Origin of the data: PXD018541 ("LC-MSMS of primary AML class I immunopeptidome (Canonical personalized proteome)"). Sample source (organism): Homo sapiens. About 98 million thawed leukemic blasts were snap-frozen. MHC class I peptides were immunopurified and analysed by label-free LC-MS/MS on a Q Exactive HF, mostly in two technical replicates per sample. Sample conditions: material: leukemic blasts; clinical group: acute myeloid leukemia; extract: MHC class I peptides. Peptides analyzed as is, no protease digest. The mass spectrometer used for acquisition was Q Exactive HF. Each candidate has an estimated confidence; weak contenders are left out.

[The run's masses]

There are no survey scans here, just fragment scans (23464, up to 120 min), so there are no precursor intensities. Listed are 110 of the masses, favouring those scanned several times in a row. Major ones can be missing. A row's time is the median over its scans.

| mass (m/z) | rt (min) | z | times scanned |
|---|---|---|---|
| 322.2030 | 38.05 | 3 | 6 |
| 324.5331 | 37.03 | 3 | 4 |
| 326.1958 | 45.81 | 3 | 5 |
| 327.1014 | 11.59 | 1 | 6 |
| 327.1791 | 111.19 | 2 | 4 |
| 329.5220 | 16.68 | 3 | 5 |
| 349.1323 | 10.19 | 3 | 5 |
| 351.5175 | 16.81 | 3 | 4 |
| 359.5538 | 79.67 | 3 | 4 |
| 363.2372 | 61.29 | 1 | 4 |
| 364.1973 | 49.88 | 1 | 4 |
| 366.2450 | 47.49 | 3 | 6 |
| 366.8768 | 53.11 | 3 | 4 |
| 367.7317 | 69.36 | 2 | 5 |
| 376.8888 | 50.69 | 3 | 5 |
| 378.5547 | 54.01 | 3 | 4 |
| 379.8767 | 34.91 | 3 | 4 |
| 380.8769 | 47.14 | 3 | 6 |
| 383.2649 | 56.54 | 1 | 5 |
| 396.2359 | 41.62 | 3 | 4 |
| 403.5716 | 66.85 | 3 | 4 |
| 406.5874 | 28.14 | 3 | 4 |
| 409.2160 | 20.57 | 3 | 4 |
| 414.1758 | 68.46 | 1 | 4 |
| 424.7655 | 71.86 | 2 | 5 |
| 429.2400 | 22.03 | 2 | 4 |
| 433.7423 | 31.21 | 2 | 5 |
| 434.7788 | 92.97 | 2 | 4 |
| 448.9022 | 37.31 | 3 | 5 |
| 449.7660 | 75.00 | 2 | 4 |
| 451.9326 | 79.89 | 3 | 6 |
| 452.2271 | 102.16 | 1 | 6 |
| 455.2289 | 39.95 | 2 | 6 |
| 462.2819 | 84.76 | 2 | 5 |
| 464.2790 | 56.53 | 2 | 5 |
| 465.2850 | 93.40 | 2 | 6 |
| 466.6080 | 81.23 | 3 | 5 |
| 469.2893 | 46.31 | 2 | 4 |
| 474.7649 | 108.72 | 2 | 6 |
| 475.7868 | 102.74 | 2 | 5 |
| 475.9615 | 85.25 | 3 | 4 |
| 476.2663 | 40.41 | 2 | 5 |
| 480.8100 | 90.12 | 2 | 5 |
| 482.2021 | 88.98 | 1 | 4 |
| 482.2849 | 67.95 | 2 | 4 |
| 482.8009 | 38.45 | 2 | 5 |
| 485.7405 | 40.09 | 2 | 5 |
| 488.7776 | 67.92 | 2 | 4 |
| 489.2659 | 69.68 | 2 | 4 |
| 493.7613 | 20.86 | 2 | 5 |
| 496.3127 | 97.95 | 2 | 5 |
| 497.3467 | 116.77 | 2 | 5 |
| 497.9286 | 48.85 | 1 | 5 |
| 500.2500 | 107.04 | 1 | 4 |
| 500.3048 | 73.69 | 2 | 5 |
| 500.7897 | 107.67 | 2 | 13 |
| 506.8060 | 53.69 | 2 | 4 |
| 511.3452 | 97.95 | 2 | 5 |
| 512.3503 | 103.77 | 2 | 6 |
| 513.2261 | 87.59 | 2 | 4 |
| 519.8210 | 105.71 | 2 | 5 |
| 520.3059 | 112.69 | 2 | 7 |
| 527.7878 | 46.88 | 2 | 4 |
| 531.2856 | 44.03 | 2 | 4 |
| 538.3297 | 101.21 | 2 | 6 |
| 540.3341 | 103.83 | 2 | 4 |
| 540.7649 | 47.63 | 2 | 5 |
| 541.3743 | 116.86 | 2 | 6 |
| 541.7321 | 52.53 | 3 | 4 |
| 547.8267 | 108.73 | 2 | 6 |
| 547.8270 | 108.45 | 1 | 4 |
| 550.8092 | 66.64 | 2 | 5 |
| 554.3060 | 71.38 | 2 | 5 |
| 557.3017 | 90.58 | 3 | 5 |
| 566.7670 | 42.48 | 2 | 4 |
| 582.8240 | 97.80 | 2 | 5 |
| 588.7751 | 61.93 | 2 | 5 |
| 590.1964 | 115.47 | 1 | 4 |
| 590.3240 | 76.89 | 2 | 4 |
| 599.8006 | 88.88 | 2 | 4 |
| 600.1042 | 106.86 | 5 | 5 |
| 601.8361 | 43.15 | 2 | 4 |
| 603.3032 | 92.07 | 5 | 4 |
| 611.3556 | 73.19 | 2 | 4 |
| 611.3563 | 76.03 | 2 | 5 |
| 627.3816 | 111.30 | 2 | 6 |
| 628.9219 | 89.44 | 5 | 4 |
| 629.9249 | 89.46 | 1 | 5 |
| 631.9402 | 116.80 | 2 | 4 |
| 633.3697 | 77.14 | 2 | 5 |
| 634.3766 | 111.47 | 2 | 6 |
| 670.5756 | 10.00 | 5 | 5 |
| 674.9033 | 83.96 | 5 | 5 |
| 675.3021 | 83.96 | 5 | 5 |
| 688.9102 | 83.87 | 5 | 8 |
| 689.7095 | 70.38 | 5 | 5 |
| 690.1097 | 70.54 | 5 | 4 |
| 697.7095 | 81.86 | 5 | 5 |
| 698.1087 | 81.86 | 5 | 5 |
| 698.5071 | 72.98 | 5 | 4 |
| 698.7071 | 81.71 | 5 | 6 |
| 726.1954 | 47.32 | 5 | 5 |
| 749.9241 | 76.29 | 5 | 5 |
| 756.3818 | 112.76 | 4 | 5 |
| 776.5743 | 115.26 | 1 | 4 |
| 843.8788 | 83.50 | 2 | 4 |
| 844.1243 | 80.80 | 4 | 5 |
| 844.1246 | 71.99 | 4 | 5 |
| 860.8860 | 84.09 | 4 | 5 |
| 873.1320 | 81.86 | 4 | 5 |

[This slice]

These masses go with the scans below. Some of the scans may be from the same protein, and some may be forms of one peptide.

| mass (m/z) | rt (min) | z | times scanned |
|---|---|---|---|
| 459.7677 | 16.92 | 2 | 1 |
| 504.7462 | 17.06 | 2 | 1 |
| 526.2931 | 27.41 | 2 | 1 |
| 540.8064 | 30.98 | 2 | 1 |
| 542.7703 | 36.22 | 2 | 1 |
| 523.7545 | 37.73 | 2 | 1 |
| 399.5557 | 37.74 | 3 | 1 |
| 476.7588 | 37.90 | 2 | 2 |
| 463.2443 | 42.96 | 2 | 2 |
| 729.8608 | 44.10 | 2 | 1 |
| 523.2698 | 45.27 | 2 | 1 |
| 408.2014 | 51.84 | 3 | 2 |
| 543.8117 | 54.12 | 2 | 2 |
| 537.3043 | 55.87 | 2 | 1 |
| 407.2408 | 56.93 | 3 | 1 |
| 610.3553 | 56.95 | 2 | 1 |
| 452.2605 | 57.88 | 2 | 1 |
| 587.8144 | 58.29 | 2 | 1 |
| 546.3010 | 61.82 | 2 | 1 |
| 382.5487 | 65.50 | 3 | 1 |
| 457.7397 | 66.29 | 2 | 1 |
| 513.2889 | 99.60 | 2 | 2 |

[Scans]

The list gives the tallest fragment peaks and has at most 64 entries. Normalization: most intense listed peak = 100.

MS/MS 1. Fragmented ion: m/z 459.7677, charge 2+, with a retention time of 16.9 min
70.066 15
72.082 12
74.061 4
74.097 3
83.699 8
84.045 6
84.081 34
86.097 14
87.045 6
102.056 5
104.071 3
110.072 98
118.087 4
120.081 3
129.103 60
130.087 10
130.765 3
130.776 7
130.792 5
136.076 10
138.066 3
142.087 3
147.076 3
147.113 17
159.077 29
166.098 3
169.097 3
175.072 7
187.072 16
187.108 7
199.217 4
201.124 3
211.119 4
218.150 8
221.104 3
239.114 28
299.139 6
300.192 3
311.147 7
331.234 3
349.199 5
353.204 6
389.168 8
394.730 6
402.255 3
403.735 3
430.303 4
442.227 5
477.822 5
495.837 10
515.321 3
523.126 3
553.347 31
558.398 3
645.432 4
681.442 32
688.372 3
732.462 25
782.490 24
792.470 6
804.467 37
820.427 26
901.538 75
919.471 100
Annotated peaks:
| m/z | ion |
|---|---|
| 147.113 | y1+ +K |
| 218.150 | y2+ +A |
| 331.234 | y3+ +L |
| 430.303 | y4+ +V |
| 558.398 | y5+ +K |
| 645.432 | y6+ +S |
| 732.462 | y7+ +S |
| 402.255 | y8++ +A |
| 187.072 | b2+ +DA |
| 129.103 | y1-H2O+ |
| 130.087 | y1-NH3+ |
| 201.124 | y2-NH3+ |
| 159.077 | a2+ |
| 72.082 | imm(V) |
| 84.081 | imm(K-NH3) |
| 86.097 | imm(L/I) |
Candidates, best first:
* DASSKVLAK (almost certain, 99%)
Source protein: DNA polymerase lambda (POLL, Q9UGP5)

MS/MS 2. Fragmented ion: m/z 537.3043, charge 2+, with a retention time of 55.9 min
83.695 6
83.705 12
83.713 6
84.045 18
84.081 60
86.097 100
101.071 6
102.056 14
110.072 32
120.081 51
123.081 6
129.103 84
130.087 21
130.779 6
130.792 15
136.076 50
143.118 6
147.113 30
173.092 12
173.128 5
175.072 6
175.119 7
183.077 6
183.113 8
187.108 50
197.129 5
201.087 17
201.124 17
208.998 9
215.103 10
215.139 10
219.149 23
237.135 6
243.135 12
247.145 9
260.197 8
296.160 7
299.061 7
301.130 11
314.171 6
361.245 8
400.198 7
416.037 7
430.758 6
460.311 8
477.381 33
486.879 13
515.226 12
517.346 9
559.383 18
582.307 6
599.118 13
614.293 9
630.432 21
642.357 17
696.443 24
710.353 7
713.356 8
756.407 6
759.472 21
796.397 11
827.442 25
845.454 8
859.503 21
Annotated peaks:
| m/z | ion |
|---|---|
| 147.113 | y1+ +K |
| 260.197 | y2+ +L |
| 361.245 | y3+ +T |
| 460.311 | y4+ +V |
| 559.383 | y5+ +V |
| 696.443 | y6+ +H |
| 859.503 | y7+ +Y |
| 215.103 | b2+ +DV |
| 515.226 | b4+ +YH |
| 614.293 | b5+ +V |
| 713.356 | b6+ +V |
| 129.103 | y1-H2O+ |
| 130.087 | y1-NH3+ |
| 796.397 | b7-H2O+ |
| 187.108 | a2+ |
| 400.198 | internal-VYH |
| 84.081 | imm(K-NH3) |
| 86.097 | imm(L/I) |
| 110.072 | imm(H) |
| 136.076 | imm(Y) |
Candidates, best first:
* DVYHVVTLK (almost certain, 99%)
Source protein: DNA-binding protein SATB1 (SATB1, Q01826) (or a close relative)

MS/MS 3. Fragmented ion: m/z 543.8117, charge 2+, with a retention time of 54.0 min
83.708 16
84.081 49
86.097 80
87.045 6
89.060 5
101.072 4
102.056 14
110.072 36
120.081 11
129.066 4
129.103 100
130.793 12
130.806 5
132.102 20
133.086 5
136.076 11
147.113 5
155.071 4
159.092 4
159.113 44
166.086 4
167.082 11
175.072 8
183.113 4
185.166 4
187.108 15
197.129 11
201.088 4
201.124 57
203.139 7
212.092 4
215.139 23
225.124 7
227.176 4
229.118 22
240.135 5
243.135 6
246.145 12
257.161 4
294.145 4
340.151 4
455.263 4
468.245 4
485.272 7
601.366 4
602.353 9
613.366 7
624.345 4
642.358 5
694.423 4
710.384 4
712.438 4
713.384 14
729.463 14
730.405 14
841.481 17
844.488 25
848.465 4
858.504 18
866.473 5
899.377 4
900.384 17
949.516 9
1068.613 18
Annotated peaks:
| m/z | ion |
|---|---|
| 132.102 | y1+ +L |
| 246.145 | y2+ +N |
| 602.353 | y5+ +KVE |
| 730.405 | y6+ +Q |
| 858.504 | y7+ +K |
| 229.118 | b2+ +DL |
| 485.272 | b4+ +KQ |
| 613.366 | b5+ +K |
| 712.438 | b6+ +V |
| 841.481 | b7+ +E |
| 713.384 | y6-NH3+ |
| 468.245 | b4-NH3+ |
| 694.423 | b6-H2O+ |
| 201.124 | a2+ |
| 84.081 | imm(K-NH3) |
| 86.097 | imm(L/I) |
| 101.072 | imm(Q) |
| 102.056 | imm(E) |
Candidates, best first:
* DLKQKVENL (almost certain, 99%)
Source protein: General transcription factor II-I (GTF2I, P78347)

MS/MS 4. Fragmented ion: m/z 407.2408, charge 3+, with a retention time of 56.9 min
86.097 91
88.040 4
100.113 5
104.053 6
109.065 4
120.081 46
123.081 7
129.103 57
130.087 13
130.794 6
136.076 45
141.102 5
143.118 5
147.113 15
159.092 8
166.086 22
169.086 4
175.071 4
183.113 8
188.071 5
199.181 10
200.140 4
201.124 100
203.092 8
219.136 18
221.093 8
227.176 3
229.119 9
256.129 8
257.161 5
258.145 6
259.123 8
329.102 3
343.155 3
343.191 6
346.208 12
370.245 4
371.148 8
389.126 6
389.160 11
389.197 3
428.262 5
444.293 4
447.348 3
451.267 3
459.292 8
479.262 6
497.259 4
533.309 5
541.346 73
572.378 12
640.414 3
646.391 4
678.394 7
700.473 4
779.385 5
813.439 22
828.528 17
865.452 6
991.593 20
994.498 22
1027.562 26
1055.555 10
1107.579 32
Annotated peaks:
| m/z | ion |
|---|---|
| 147.113 | y1+ +K |
| 346.208 | y3+ +AQ |
| 459.292 | y4+ +I |
| 572.378 | y5+ +L |
| 700.473 | y6+ +K |
| 828.528 | y8+ +GA |
| 991.593 | y9+ +Y |
| 229.119 | b2+ +DL |
| 129.103 | y1-H2O+ |
| 130.087 | y1-NH3+ |
| 257.161 | y2-H2O+ |
| 258.145 | y2-NH3+ |
| 88.040 | a1+ |
| 201.124 | a2+ |
| 370.245 | internal-GAKL |
| 86.097 | imm(L/I) |
| 136.076 | imm(Y) |
Candidates, best first:
* DLYGAKLIAQK (almost certain, 99%)
Source protein: rRNA-processing protein UTP23 homolog (UTP23, Q9BRU9)

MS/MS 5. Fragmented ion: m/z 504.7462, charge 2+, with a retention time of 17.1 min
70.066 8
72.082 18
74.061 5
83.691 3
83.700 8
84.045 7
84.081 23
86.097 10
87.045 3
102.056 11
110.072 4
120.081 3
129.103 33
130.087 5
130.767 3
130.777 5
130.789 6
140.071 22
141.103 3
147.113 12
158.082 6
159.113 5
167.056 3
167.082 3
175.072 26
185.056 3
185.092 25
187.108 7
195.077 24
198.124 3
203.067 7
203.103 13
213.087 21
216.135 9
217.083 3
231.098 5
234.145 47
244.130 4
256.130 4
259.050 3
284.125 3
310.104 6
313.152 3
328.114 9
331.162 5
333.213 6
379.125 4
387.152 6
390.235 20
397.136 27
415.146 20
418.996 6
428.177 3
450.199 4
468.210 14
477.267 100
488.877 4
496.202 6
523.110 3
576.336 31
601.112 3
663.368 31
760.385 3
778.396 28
Annotated peaks:
| m/z | ion |
|---|---|
| 147.113 | y1+ +K |
| 234.145 | y2+ +S |
| 333.213 | y3+ +V |
| 390.235 | y4+ +G |
| 477.267 | y5+ +S |
| 576.336 | y6+ +V |
| 663.368 | y7+ +S |
| 778.396 | y8+ +D |
| 231.098 | b2+ +ET |
| 129.103 | y1-H2O+ |
| 130.087 | y1-NH3+ |
| 216.135 | y2-H2O+ |
| 760.385 | y8-H2O+ |
| 213.087 | b2-H2O+ |
| 328.114 | b3-H2O+ |
| 415.146 | b4-H2O+ |
| 102.056 | a1+ |
| 203.103 | a2+ |
| 159.113 | internal-SV-CO |
| 175.072 | internal-DS-CO |
| 185.056 | internal-DS-H2O |
| 187.108 | internal-SV |
| 203.067 | internal-DS |
| 217.083 | internal-TD |
| 244.130 | internal-VSG |
| 331.162 | internal-SVSG |
| 72.082 | imm(V) |
| 74.061 | imm(T) |
| 84.045 | imm(E-H2O) |
| 84.081 | imm(K-NH3) |
Candidates, best first:
* ETDSVSGVSK (almost certain, 99%)
Source protein: Polycomb protein SUZ12 (SUZ12, Q15022)

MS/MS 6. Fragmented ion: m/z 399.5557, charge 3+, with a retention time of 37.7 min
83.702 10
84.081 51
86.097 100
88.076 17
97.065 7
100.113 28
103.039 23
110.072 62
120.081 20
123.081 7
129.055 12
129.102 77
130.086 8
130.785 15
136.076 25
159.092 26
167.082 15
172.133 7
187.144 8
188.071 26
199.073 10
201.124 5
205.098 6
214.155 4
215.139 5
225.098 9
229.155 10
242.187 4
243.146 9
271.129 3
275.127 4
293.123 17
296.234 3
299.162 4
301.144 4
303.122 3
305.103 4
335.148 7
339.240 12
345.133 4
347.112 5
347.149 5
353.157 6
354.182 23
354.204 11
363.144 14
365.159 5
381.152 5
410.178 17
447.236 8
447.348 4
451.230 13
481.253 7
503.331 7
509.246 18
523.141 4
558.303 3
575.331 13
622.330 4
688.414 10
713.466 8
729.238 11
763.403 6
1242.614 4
Annotated peaks:
| m/z | ion |
|---|---|
| 205.098 | y1+ +W |
| 447.236 | y3+ +NK |
| 575.331 | y4+ +K |
| 688.414 | y5+ +L |
| 225.098 | b2+ +HS |
| 353.157 | b3+ +Q |
| 410.178 | b4+ +G |
| 509.246 | b5+ +V |
| 622.330 | b6+ +L |
| 558.303 | y4-NH3+ |
| 335.148 | b3-H2O+ |
| 481.253 | a5+ |
| 84.081 | imm(K-NH3) |
| 86.097 | imm(L/I) |
| 110.072 | imm(H) |
| 159.092 | imm(W) |
Candidates, best first:
* HSQGVLKNKW (almost certain, 99%)
Source protein: Gamma-tubulin complex component 3 (TUBGCP3, Q96CW5)

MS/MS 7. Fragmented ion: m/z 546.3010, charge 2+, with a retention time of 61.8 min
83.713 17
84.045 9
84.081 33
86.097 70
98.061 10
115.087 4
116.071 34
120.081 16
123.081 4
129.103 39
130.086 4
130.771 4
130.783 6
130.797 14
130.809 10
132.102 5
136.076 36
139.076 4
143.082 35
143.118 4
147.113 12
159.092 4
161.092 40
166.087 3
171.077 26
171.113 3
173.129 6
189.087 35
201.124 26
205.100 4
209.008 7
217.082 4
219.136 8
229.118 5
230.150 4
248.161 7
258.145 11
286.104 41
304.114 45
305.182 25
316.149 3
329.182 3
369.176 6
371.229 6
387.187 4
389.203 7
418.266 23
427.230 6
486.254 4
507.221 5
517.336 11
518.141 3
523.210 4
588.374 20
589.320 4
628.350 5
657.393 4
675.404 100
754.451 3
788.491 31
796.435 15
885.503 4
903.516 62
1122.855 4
Annotated peaks:
| m/z | ion |
|---|---|
| 147.113 | y1+ +K |
| 248.161 | y2+ +T |
| 305.182 | y3+ +G |
| 418.266 | y4+ +L |
| 517.336 | y5+ +V |
| 588.374 | y6+ +A |
| 675.404 | y7+ +S |
| 788.491 | y8+ +I |
| 903.516 | y9+ +D |
| 189.087 | b2+ +ST |
| 304.114 | b3+ +D |
| 129.103 | y1-H2O+ |
| 130.086 | y1-NH3+ |
| 230.150 | y2-H2O+ |
| 657.393 | y7-H2O+ |
| 885.503 | y9-H2O+ |
| 171.077 | b2-H2O+ |
| 286.104 | b3-H2O+ |
| 161.092 | a2+ |
| 143.118 | internal-AV-CO |
| 171.113 | internal-AV |
| 173.129 | internal-IS-CO |
| 201.124 | internal-IS |
| 217.082 | internal-TD |
| 229.118 | internal-DI |
| 258.145 | internal-SAV |
| 316.149 | internal-DIS |
| 371.229 | internal-ISAV |
| 387.187 | internal-DISA |
| 84.081 | imm(K-NH3) |
| 86.097 | imm(L/I) |
Candidates, best first:
* STDISAVLGTK (almost certain, 99%)
Source protein: Transforming acidic coiled-coil-containing protein 1 (TACC1, O75410)

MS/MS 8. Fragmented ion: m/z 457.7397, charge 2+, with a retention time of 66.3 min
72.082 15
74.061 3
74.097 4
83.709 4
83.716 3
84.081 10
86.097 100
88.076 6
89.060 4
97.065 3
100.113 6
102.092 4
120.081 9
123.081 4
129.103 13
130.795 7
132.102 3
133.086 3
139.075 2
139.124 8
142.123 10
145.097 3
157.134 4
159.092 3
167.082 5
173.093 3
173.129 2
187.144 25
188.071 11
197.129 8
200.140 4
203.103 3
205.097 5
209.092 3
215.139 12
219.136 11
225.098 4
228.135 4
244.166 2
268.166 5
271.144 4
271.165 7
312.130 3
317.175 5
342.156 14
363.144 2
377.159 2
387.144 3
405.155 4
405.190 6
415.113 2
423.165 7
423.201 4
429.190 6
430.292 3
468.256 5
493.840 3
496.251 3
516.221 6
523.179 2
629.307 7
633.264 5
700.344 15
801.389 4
Annotated peaks:
| m/z | ion |
|---|---|
| 205.097 | y1+ +W |
| 342.156 | y2+ +H |
| 429.190 | y3+ +S |
| 516.221 | y4+ +S |
| 629.307 | y5+ +L |
| 700.344 | y6+ +A |
| 801.389 | y7+ +T |
| 215.139 | b2+ +IT |
| 197.129 | b2-H2O+ |
| 268.166 | b3-H2O+ |
| 187.144 | a2+ |
| 145.097 | internal-TA-CO |
| 173.093 | internal-TA |
| 225.098 | internal-SH |
| 312.130 | internal-SSH |
| 74.061 | imm(T) |
| 86.097 | imm(L/I) |
| 159.092 | imm(W) |
Candidates, best first:
* ITALSSHW (almost certain, 99%)
Source protein: NADH-ubiquinone oxidoreductase chain 2 (MT-ND2, P03891)

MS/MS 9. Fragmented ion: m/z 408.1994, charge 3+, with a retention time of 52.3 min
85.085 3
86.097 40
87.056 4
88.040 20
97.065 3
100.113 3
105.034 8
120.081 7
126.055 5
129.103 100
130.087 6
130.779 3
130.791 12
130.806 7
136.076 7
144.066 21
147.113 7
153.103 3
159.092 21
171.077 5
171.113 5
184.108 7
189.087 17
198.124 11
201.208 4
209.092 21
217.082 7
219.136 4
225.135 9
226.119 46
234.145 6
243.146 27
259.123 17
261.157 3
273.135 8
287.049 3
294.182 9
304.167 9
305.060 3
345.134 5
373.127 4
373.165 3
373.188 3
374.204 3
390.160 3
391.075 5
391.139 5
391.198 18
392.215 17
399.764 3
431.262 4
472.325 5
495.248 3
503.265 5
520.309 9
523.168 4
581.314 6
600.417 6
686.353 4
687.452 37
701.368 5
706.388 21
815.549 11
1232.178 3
Annotated peaks:
| m/z | ion |
|---|---|
| 147.113 | y1+ +K |
| 234.145 | y2+ +S |
| 392.215 | y4+ +GT |
| 520.309 | y5+ +K |
| 706.388 | y6+ +W |
| 217.082 | b2+ +DT |
| 129.103 | y1-H2O+ |
| 130.087 | y1-NH3+ |
| 374.204 | y4-H2O+ |
| 495.248 | y8-NH3++ |
| 88.040 | a1+ |
| 189.087 | a2+ |
| 87.056 | imm(N) |
Candidates, best first:
* DTNWWKGTSK (almost certain, 99%)
Source protein: Osteoclast-stimulating factor 1 (OSTF1, Q92882)

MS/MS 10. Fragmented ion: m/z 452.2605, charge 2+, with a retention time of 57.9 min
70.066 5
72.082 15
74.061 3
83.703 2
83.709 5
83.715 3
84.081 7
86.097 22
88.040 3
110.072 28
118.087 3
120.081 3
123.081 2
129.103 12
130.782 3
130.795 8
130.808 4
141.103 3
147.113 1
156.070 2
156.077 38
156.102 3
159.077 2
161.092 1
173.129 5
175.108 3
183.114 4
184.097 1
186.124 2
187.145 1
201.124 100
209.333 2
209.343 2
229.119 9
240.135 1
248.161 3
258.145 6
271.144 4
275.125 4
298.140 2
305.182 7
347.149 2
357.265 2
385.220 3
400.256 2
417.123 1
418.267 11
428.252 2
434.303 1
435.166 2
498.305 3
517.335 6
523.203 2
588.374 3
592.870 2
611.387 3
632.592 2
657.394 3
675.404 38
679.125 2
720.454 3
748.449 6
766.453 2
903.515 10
Against scan 7, the neutral mass is about 188.08 Da lighter. Shared peaks include that scan's y1+, y2+, y3+, y4+, y5+, y6+ and y7+.
Annotated peaks:
| m/z | ion |
|---|---|
| 147.113 | y1+ +K |
| 248.161 | y2+ +T |
| 305.182 | y3+ +G |
| 418.267 | y4+ +L |
| 517.335 | y5+ +V |
| 588.374 | y6+ +A |
| 675.404 | y7+ +S |
| 229.119 | b2+ +DI |
| 129.103 | y1-H2O+ |
| 400.256 | y4-H2O+ |
| 657.394 | y7-H2O+ |
| 298.140 | b3-H2O+ |
| 88.040 | a1+ |
| 201.124 | a2+ |
| 903.515 | precursor+ |
| 159.077 | internal-SA |
| 240.135 | internal-SAV-H2O |
| 258.145 | internal-SAV |
| 72.082 | imm(V) |
| 74.061 | imm(T) |
| 84.081 | imm(K-NH3) |
| 86.097 | imm(L/I) |
Candidates, best first:
* DISAVLGTK (almost certain, 99%)
Source protein: Transforming acidic coiled-coil-containing protein 1 (TACC1, O75410)

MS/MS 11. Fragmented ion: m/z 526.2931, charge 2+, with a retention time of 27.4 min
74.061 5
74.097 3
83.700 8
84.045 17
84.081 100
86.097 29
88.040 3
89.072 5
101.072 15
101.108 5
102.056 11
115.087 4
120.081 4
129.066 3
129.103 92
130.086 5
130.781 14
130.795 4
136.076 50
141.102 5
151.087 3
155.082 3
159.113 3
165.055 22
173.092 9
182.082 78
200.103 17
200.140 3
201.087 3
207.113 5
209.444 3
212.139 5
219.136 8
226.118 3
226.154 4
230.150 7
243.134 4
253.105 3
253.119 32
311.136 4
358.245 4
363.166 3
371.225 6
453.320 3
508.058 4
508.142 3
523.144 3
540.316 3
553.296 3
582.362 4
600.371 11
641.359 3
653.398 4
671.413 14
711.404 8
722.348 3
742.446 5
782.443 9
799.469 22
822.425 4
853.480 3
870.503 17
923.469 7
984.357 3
Annotated peaks:
| m/z | ion |
|---|---|
| 182.082 | y1+ +Y |
| 253.119 | y2+ +A |
| 230.150 | b2+ +KT |
| 358.245 | b3+ +K |
| 600.371 | b5+ +LE |
| 671.413 | b6+ +A |
| 799.469 | b7+ +Q |
| 870.503 | b8+ +A |
| 363.166 | y3-H2O+ |
| 212.139 | b2-H2O+ |
| 453.320 | b4-H2O+ |
| 582.362 | b5-H2O+ |
| 653.398 | b6-H2O+ |
| 782.443 | b7-NH3+ |
| 853.480 | b8-NH3+ |
| 101.108 | a1+ |
| 173.092 | internal-EA-CO |
| 200.103 | internal-AQ |
| 201.087 | internal-EA |
| 243.134 | internal-LE |
| 74.061 | imm(T) |
| 84.045 | imm(E-H2O) |
| 84.081 | imm(K-NH3) |
| 86.097 | imm(L/I) |
| 101.072 | imm(Q) |
| 102.056 | imm(E) |
| 136.076 | imm(Y) |
Candidates, best first:
* KTKLEAQAY (almost certain, 99%)
Source protein: Signal recognition particle subunit SRP68 (SRP68, Q9UHB9)

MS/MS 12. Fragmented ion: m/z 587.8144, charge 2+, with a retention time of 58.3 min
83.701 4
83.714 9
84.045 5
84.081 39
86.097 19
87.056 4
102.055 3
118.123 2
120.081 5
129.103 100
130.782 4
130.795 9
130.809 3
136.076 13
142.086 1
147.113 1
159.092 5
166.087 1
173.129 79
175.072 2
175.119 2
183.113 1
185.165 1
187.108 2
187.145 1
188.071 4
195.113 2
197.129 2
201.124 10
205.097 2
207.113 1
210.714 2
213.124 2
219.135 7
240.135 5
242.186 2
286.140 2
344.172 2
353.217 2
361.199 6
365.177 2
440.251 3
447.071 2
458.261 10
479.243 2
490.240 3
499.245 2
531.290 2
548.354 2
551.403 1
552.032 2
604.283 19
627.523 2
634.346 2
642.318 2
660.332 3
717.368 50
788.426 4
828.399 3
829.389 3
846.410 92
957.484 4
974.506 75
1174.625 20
Annotated peaks:
| m/z | ion |
|---|---|
| 205.097 | y1+ +W |
| 361.199 | y2+ +R |
| 490.240 | y3+ +E |
| 604.283 | y4+ +N |
| 717.368 | y5+ +L |
| 846.410 | y6+ +E |
| 974.506 | y7+ +K |
| 201.124 | b2+ +SI |
| 458.261 | b4+ +KE |
| 344.172 | y2-NH3+ |
| 828.399 | y6-H2O+ |
| 829.389 | y6-NH3+ |
| 957.484 | y7-NH3+ |
| 479.243 | y7-NH3++ |
| 183.113 | b2-H2O+ |
| 440.251 | b4-H2O+ |
| 173.129 | a2+ |
| 1174.625 | precursor+ |
| 242.186 | internal-IK |
| 84.045 | imm(E-H2O) |
| 84.081 | imm(K-NH3) |
| 86.097 | imm(L/I) |
| 87.056 | imm(N) |
| 102.055 | imm(E) |
| 159.092 | imm(W) |
Candidates, best first:
* SIKELNERW (almost certain, 99%)
Source protein: Spectrin alpha chain, non-erythrocytic 1 (SPTAN1, Q13813)

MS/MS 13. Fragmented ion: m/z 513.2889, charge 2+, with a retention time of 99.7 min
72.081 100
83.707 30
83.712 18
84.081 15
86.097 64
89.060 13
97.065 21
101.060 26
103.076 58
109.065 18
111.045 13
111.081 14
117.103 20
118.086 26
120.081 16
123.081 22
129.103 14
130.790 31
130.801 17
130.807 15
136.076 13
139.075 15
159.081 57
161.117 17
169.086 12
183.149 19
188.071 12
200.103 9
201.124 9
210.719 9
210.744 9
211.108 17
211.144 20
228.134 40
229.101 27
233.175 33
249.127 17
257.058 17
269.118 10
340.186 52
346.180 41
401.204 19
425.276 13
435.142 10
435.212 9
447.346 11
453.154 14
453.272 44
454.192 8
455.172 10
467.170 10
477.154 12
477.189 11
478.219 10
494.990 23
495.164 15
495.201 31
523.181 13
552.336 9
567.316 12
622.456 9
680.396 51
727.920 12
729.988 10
Annotated peaks:
| m/z | ion |
|---|---|
| 118.086 | y1+ +V |
| 249.127 | y2+ +M |
| 346.180 | y3+ +P |
| 228.134 | b2+ +VQ |
| 567.316 | b5+ +PLE |
| 680.396 | b6+ +L |
| 211.108 | b2-NH3+ |
| 340.186 | internal-PLE |
| 453.272 | internal-PLEL |
| 72.081 | imm(V) |
| 86.097 | imm(L/I) |
Candidates, best first:
* VQPLELPMV (almost certain, 99%)
Source protein: Interferon-induced 35 kDa protein (IFI35, P80217)

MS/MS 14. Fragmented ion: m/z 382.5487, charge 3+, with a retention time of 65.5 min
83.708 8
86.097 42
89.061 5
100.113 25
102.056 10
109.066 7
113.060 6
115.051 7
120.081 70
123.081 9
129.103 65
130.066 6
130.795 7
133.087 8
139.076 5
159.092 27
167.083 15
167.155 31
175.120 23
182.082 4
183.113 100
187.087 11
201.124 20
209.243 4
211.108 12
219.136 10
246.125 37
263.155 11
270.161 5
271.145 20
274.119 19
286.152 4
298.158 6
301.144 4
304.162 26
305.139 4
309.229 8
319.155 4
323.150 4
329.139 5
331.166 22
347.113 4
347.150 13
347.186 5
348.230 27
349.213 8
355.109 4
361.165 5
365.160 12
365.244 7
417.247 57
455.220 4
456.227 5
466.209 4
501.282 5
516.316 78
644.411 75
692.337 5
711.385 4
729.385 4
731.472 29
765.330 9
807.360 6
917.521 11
Annotated peaks:
| m/z | ion |
|---|---|
| 175.120 | y1+ +R |
| 304.162 | y2+ +E |
| 417.247 | y3+ +L |
| 516.316 | y4+ +V |
| 644.411 | y5+ +K |
| 917.521 | y7+ +SW |
| 286.152 | y2-H2O+ |
| 211.108 | b2-H2O+ |
| 711.385 | b6-H2O+ |
| 102.056 | a1+ |
| 201.124 | a2+ |
| 501.282 | internal-VSWK |
| 86.097 | imm(L/I) |
| 159.092 | imm(W) |
Candidates, best first:
* EVSWKVLER (almost certain, 99%)
Source protein: Phosphorylase b kinase regulatory subunit beta (PHKB, Q93100)

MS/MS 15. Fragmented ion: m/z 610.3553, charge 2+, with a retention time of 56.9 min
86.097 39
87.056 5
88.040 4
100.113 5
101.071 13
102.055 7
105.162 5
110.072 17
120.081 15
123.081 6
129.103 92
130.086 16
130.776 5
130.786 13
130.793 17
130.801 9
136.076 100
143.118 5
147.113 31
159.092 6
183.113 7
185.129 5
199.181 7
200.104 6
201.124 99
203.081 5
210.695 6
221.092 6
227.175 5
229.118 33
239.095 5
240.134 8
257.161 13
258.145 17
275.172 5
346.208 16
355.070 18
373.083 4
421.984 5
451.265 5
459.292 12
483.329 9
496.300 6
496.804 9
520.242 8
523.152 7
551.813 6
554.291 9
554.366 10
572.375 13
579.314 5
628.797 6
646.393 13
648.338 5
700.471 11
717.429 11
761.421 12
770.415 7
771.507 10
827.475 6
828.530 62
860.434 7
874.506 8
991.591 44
The same neutral mass as scan 4, at another charge and at about the same time. The peaks in common include scan 4's b2+, y1+, y3+, y4+, y5+, y6+, y8+ and y9+.
Annotated peaks:
| m/z | ion |
|---|---|
| 147.113 | y1+ +K |
| 275.172 | y2+ +Q |
| 346.208 | y3+ +A |
| 459.292 | y4+ +I |
| 572.375 | y5+ +L |
| 700.471 | y6+ +K |
| 771.507 | y7+ +A |
| 828.530 | y8+ +G |
| 991.591 | y9+ +Y |
| 496.300 | y9++ |
| 229.118 | b2+ +DL |
| 520.242 | b5+ +YGA |
| 648.338 | b6+ +K |
| 761.421 | b7+ +L |
| 874.506 | b8+ +I |
| 129.103 | y1-H2O+ |
| 130.086 | y1-NH3+ |
| 257.161 | y2-H2O+ |
| 258.145 | y2-NH3+ |
| 88.040 | a1+ |
| 201.124 | a2+ |
| 185.129 | internal-IA |
| 199.181 | internal-LI-CO |
| 200.104 | internal-AQ |
| 221.092 | internal-YG |
| 227.175 | internal-LI |
| 86.097 | imm(L/I) |
| 101.071 | imm(Q) |
| 136.076 | imm(Y) |
Candidates, best first:
* DLYGAKLIAQK (almost certain, 99%)
Source protein: rRNA-processing protein UTP23 homolog (UTP23, Q9BRU9)

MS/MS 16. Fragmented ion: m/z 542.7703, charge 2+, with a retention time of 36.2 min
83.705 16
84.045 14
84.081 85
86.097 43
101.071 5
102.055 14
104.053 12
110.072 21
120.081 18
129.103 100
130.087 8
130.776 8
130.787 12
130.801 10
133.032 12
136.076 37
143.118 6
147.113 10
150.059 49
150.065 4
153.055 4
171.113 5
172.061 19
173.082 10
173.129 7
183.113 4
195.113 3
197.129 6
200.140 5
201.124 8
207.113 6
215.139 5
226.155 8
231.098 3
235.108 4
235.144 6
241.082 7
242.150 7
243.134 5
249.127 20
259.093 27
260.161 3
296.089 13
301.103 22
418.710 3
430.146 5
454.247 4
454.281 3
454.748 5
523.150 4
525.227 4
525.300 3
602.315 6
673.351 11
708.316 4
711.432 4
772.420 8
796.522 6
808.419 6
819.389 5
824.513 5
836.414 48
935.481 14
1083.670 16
Annotated peaks:
| m/z | ion |
|---|---|
| 150.059 | y1+ +M |
| 249.127 | y2+ +V |
| 602.315 | b5+ |
| 673.351 | b6+ +A |
| 836.414 | b7+ +Y |
| 418.710 | b7++ |
| 935.481 | b8+ +V |
| 819.389 | b7-NH3+ |
| 808.419 | a7+ |
| 84.045 | imm(E-H2O) |
| 84.081 | imm(K-NH3) |
| 102.055 | imm(E) |
| 104.053 | imm(M) |
| 136.076 | imm(Y) |
Candidates, best first:
* KSKEEAYVM (almost certain, 99%)
Source protein: Coiled-coil domain-containing protein 125 (CCDC125, Q86Z20)

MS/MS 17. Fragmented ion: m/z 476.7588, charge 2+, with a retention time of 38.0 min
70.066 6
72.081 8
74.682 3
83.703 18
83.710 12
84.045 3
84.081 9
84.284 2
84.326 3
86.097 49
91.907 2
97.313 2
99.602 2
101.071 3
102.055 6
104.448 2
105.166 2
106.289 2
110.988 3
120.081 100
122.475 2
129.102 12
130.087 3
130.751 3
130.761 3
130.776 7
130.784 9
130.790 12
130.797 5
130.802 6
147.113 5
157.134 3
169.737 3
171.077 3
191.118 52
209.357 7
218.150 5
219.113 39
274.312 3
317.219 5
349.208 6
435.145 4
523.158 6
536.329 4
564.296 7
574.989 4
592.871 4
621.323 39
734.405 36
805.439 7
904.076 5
Annotated peaks:
| m/z | ion |
|---|---|
| 147.113 | y1+ +K |
| 349.208 | y3+ +TT |
| 564.296 | y5+ +SQ |
| 621.323 | y6+ +G |
| 734.405 | y7+ +I |
| 805.439 | y8+ +A |
| 219.113 | b2+ +FA |
| 129.102 | y1-H2O+ |
| 130.087 | y1-NH3+ |
| 191.118 | a2+ |
| 84.045 | imm(Q-NH3) |
| 84.081 | imm(K-NH3) |
| 86.097 | imm(L/I) |
| 101.071 | imm(Q) |
| 120.081 | imm(F) |
Candidates, best first:
* FAIGSQTTK (almost certain, 99%)
Source protein: PEST proteolytic signal-containing nuclear protein (PCNP, Q8WW12)

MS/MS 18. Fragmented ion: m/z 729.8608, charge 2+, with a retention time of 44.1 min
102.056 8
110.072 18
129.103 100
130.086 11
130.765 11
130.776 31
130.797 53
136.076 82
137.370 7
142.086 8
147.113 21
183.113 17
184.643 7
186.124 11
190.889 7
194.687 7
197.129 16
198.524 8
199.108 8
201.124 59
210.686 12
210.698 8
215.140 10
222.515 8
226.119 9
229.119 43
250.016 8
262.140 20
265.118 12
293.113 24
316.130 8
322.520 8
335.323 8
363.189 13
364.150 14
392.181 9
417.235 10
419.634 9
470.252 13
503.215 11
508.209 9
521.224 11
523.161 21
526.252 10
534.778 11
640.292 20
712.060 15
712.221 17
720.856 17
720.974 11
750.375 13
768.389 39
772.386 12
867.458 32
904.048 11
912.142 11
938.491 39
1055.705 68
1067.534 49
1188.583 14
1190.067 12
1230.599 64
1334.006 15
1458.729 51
Annotated peaks:
| m/z | ion |
|---|---|
| 147.113 | y1+ +K |
| 262.140 | y2+ +D |
| 363.189 | y3+ +T |
| 526.252 | y4+ +Y |
| 640.292 | y5+ +N |
| 768.389 | y6+ +K |
| 867.458 | y7+ +V |
| 938.491 | y8+ +A |
| 1067.534 | y9+ +E |
| 1230.599 | y10+ +Y |
| 229.119 | b2+ +EV |
| 392.181 | b3+ +Y |
| 521.224 | b4+ +E |
| 129.103 | y1-H2O+ |
| 130.086 | y1-NH3+ |
| 750.375 | y6-H2O+ |
| 503.215 | b4-H2O+ |
| 102.056 | a1+ |
| 201.124 | a2+ |
| 720.856 | precursor-H2O++ |
| 265.118 | internal-YT |
| 293.113 | internal-YE |
| 364.150 | internal-YEA |
| 136.076 | imm(Y) |
Candidates, best first:
* EVYEAVKNYTDK (almost certain, 99%)
Source protein: Protein polybromo-1 (PBRM1, Q86U86)

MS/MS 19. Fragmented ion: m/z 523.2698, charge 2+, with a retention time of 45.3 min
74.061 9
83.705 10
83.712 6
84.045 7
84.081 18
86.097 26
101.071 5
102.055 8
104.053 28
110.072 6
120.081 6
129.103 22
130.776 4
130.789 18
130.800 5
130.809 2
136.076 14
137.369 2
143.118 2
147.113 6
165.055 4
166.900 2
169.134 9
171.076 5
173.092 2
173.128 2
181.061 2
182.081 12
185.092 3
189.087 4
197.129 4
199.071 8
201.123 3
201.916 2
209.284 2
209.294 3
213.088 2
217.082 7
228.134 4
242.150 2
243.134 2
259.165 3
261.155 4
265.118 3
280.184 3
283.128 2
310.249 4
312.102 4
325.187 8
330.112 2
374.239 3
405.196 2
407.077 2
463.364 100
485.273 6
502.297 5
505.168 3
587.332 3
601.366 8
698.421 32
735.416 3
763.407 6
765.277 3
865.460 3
Annotated peaks:
| m/z | ion |
|---|---|
| 147.113 | y1+ +K |
| 261.155 | y2+ +N |
| 374.239 | y3+ +L |
| 502.297 | y4+ +Q |
| 601.366 | y5+ +V |
| 698.421 | y6+ +P |
| 217.082 | b2+ +ES |
| 129.103 | y1-H2O+ |
| 485.273 | y4-NH3+ |
| 199.071 | b2-H2O+ |
| 330.112 | b3-H2O+ |
| 102.055 | a1+ |
| 189.087 | a2+ |
| 325.187 | internal-PVQ |
| 84.045 | imm(E-H2O) |
| 84.081 | imm(K-NH3) |
| 86.097 | imm(L/I) |
| 101.071 | imm(Q) |
| 104.053 | imm(M) |
Candidates, best first:
* ESMPVQLNK (almost certain, 99%)
Source protein: TBC1 domain family member 5 (TBC1D5, Q92609)

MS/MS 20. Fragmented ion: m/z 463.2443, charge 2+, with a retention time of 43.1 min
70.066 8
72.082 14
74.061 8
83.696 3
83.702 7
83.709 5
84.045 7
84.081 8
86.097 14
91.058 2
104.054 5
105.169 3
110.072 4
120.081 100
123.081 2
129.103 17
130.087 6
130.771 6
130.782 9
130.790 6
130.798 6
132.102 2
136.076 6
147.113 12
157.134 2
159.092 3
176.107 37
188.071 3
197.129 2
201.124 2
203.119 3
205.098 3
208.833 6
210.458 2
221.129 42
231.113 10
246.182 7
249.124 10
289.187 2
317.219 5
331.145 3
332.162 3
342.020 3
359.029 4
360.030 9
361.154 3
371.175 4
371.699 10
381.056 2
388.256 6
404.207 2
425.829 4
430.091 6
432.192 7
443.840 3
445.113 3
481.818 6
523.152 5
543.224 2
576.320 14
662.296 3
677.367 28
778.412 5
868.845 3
Annotated peaks:
| m/z | ion |
|---|---|
| 147.113 | y1+ +K |
| 246.182 | y2+ +V |
| 317.219 | y3+ +A |
| 388.256 | y4+ +A |
| 576.320 | y6+ +GM |
| 677.367 | y7+ +T |
| 778.412 | y8+ +T |
| 249.124 | b2+ +FT |
| 129.103 | y1-H2O+ |
| 130.087 | y1-NH3+ |
| 231.113 | b2-H2O+ |
| 332.162 | b3-H2O+ |
| 662.296 | b7-H2O+ |
| 221.129 | a2+ |
| 331.145 | internal-GMAA |
| 361.154 | internal-TGMA |
| 72.082 | imm(V) |
| 74.061 | imm(T) |
| 84.081 | imm(K-NH3) |
| 104.054 | imm(M) |
| 120.081 | imm(F) |
Candidates, best first:
* FTTGMAAVK (almost certain, 99%)
Source protein: Unconventional myosin-XVIIIa (MYO18A, Q92614)

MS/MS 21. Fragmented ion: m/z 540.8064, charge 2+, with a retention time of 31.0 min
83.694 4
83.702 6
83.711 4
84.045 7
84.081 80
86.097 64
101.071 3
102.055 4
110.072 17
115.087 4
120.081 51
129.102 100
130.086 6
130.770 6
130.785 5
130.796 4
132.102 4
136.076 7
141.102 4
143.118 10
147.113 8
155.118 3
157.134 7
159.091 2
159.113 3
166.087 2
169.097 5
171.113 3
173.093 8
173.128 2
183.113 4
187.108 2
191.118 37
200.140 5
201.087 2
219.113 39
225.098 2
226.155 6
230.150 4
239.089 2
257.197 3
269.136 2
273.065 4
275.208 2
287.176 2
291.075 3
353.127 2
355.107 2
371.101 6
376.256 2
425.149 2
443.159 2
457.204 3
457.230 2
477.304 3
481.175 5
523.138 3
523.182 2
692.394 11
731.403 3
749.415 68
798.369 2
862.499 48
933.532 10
Relative to scan 17, the neutral mass is about 128.10 Da heavier. The peaks in common include scan 17's b2+ and y1+. Shifted by that mass: scan 17's y3+ to 477.304 (y4+ here), y5+ to 692.394 (y6+ here), y6+ to 749.415 (y7+ here), y7+ to 862.499 (y8+ here), y8+ to 933.532 (y9+ here).
Annotated peaks:
| m/z | ion |
|---|---|
| 147.113 | y1+ +K |
| 275.208 | y2+ +K |
| 376.256 | y3+ +T |
| 477.304 | y4+ +T |
| 692.394 | y6+ +SQ |
| 749.415 | y7+ +G |
| 862.499 | y8+ +I |
| 933.532 | y9+ +A |
| 219.113 | b2+ +FA |
| 129.102 | y1-H2O+ |
| 130.086 | y1-NH3+ |
| 257.197 | y2-H2O+ |
| 731.403 | y7-H2O+ |
| 191.118 | a2+ |
| 143.118 | internal-IG-CO |
| 171.113 | internal-IG |
| 230.150 | internal-TK |
| 84.045 | imm(Q-NH3) |
| 84.081 | imm(K-NH3) |
| 86.097 | imm(L/I) |
| 101.071 | imm(Q) |
| 120.081 | imm(F) |
Candidates, best first:
* FAIGSQTTKK (almost certain, 99%)
Source protein: PEST proteolytic signal-containing nuclear protein (PCNP, Q8WW12)

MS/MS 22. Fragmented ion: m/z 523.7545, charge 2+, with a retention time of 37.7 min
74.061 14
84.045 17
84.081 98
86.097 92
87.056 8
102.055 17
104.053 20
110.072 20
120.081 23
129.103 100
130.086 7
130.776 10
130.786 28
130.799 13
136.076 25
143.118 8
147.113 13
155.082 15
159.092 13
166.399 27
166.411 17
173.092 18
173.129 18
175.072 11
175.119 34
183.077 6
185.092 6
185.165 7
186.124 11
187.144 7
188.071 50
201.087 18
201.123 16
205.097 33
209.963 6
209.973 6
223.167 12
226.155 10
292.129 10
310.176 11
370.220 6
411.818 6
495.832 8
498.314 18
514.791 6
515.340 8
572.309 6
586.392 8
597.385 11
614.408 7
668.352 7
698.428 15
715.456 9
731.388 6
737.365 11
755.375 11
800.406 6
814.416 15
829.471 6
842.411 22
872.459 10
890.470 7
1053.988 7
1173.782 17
Annotated peaks:
| m/z | ion |
|---|---|
| 205.097 | y1+ +W |
| 292.129 | y2+ +S |
| 370.220 | b3+ +NVR |
| 668.352 | b6+ +PSN |
| 755.375 | b7+ +S |
| 842.411 | b8+ +S |
| 737.365 | b7-H2O+ |
| 87.056 | a1+ |
| 186.124 | a2+ |
| 814.416 | a8+ |
| 159.092 | imm(W) |
Candidates, best first:
* NVRPSNSSW (highly likely, 90%)
Source protein: Trinucleotide repeat-containing gene 6B protein (TNRC6B, Q9UPQ9)

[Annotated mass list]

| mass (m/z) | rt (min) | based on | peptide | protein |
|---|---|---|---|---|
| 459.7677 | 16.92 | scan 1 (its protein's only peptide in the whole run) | DASSKVLAK | POLL (rests on one peptide) |
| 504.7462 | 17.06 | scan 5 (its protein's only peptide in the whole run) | ETDSVSGVSK | SUZ12 (rests on one peptide) |
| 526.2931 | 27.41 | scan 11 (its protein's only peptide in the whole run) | KTKLEAQAY | SRP68 (rests on one peptide) |
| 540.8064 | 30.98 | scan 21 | FAIGSQTTKK | PCNP |
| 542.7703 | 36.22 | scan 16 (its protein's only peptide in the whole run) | KSKEEAYVM | CCDC125 (rests on one peptide) |
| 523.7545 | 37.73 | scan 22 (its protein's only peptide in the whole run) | NVRPSNSSW | TNRC6B (rests on one peptide) |
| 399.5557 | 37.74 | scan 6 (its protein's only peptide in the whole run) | HSQGVLKNKW | TUBGCP3 (rests on one peptide) |
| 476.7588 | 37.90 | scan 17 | FAIGSQTTK | PCNP |
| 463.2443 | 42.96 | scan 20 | FTTGMAAVK | MYO18A |
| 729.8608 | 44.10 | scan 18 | EVYEAVKNYTDK | PBRM1 |
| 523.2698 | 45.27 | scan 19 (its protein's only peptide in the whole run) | ESMPVQLNK | TBC1D5 (rests on one peptide) |
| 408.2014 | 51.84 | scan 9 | DTNWWKGTSK | OSTF1 |
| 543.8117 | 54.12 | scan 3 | DLKQKVENL | GTF2I |
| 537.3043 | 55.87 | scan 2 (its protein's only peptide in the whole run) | DVYHVVTLK | SATB1 (or a close relative) (rests on one peptide) |
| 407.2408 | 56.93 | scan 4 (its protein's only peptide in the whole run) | DLYGAKLIAQK | UTP23 (rests on one peptide) |
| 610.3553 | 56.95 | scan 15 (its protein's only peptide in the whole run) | DLYGAKLIAQK | UTP23 (rests on one peptide) |
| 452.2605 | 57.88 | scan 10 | DISAVLGTK | TACC1 |
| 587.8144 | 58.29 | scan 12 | SIKELNERW | SPTAN1 |
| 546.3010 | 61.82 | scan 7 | STDISAVLGTK | TACC1 |
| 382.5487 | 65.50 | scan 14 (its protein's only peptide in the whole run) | EVSWKVLER | PHKB (rests on one peptide) |
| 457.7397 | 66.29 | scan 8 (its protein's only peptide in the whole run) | ITALSSHW | MT-ND2 (rests on one peptide) |
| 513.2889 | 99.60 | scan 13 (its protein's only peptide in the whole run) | VQPLELPMV | IFI35 (rests on one peptide) |

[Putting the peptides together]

- Scans 7 and 10: 2 peptides of Transforming acidic coiled-coil-containing protein 1 (TACC1, O75410). These scans cover residues 159-169 of its 805 residues.
- Scans 17 and 21: 2 peptides of PEST proteolytic signal-containing nuclear protein (PCNP, Q8WW12). These scans cover residues 73-82 of its 178 residues.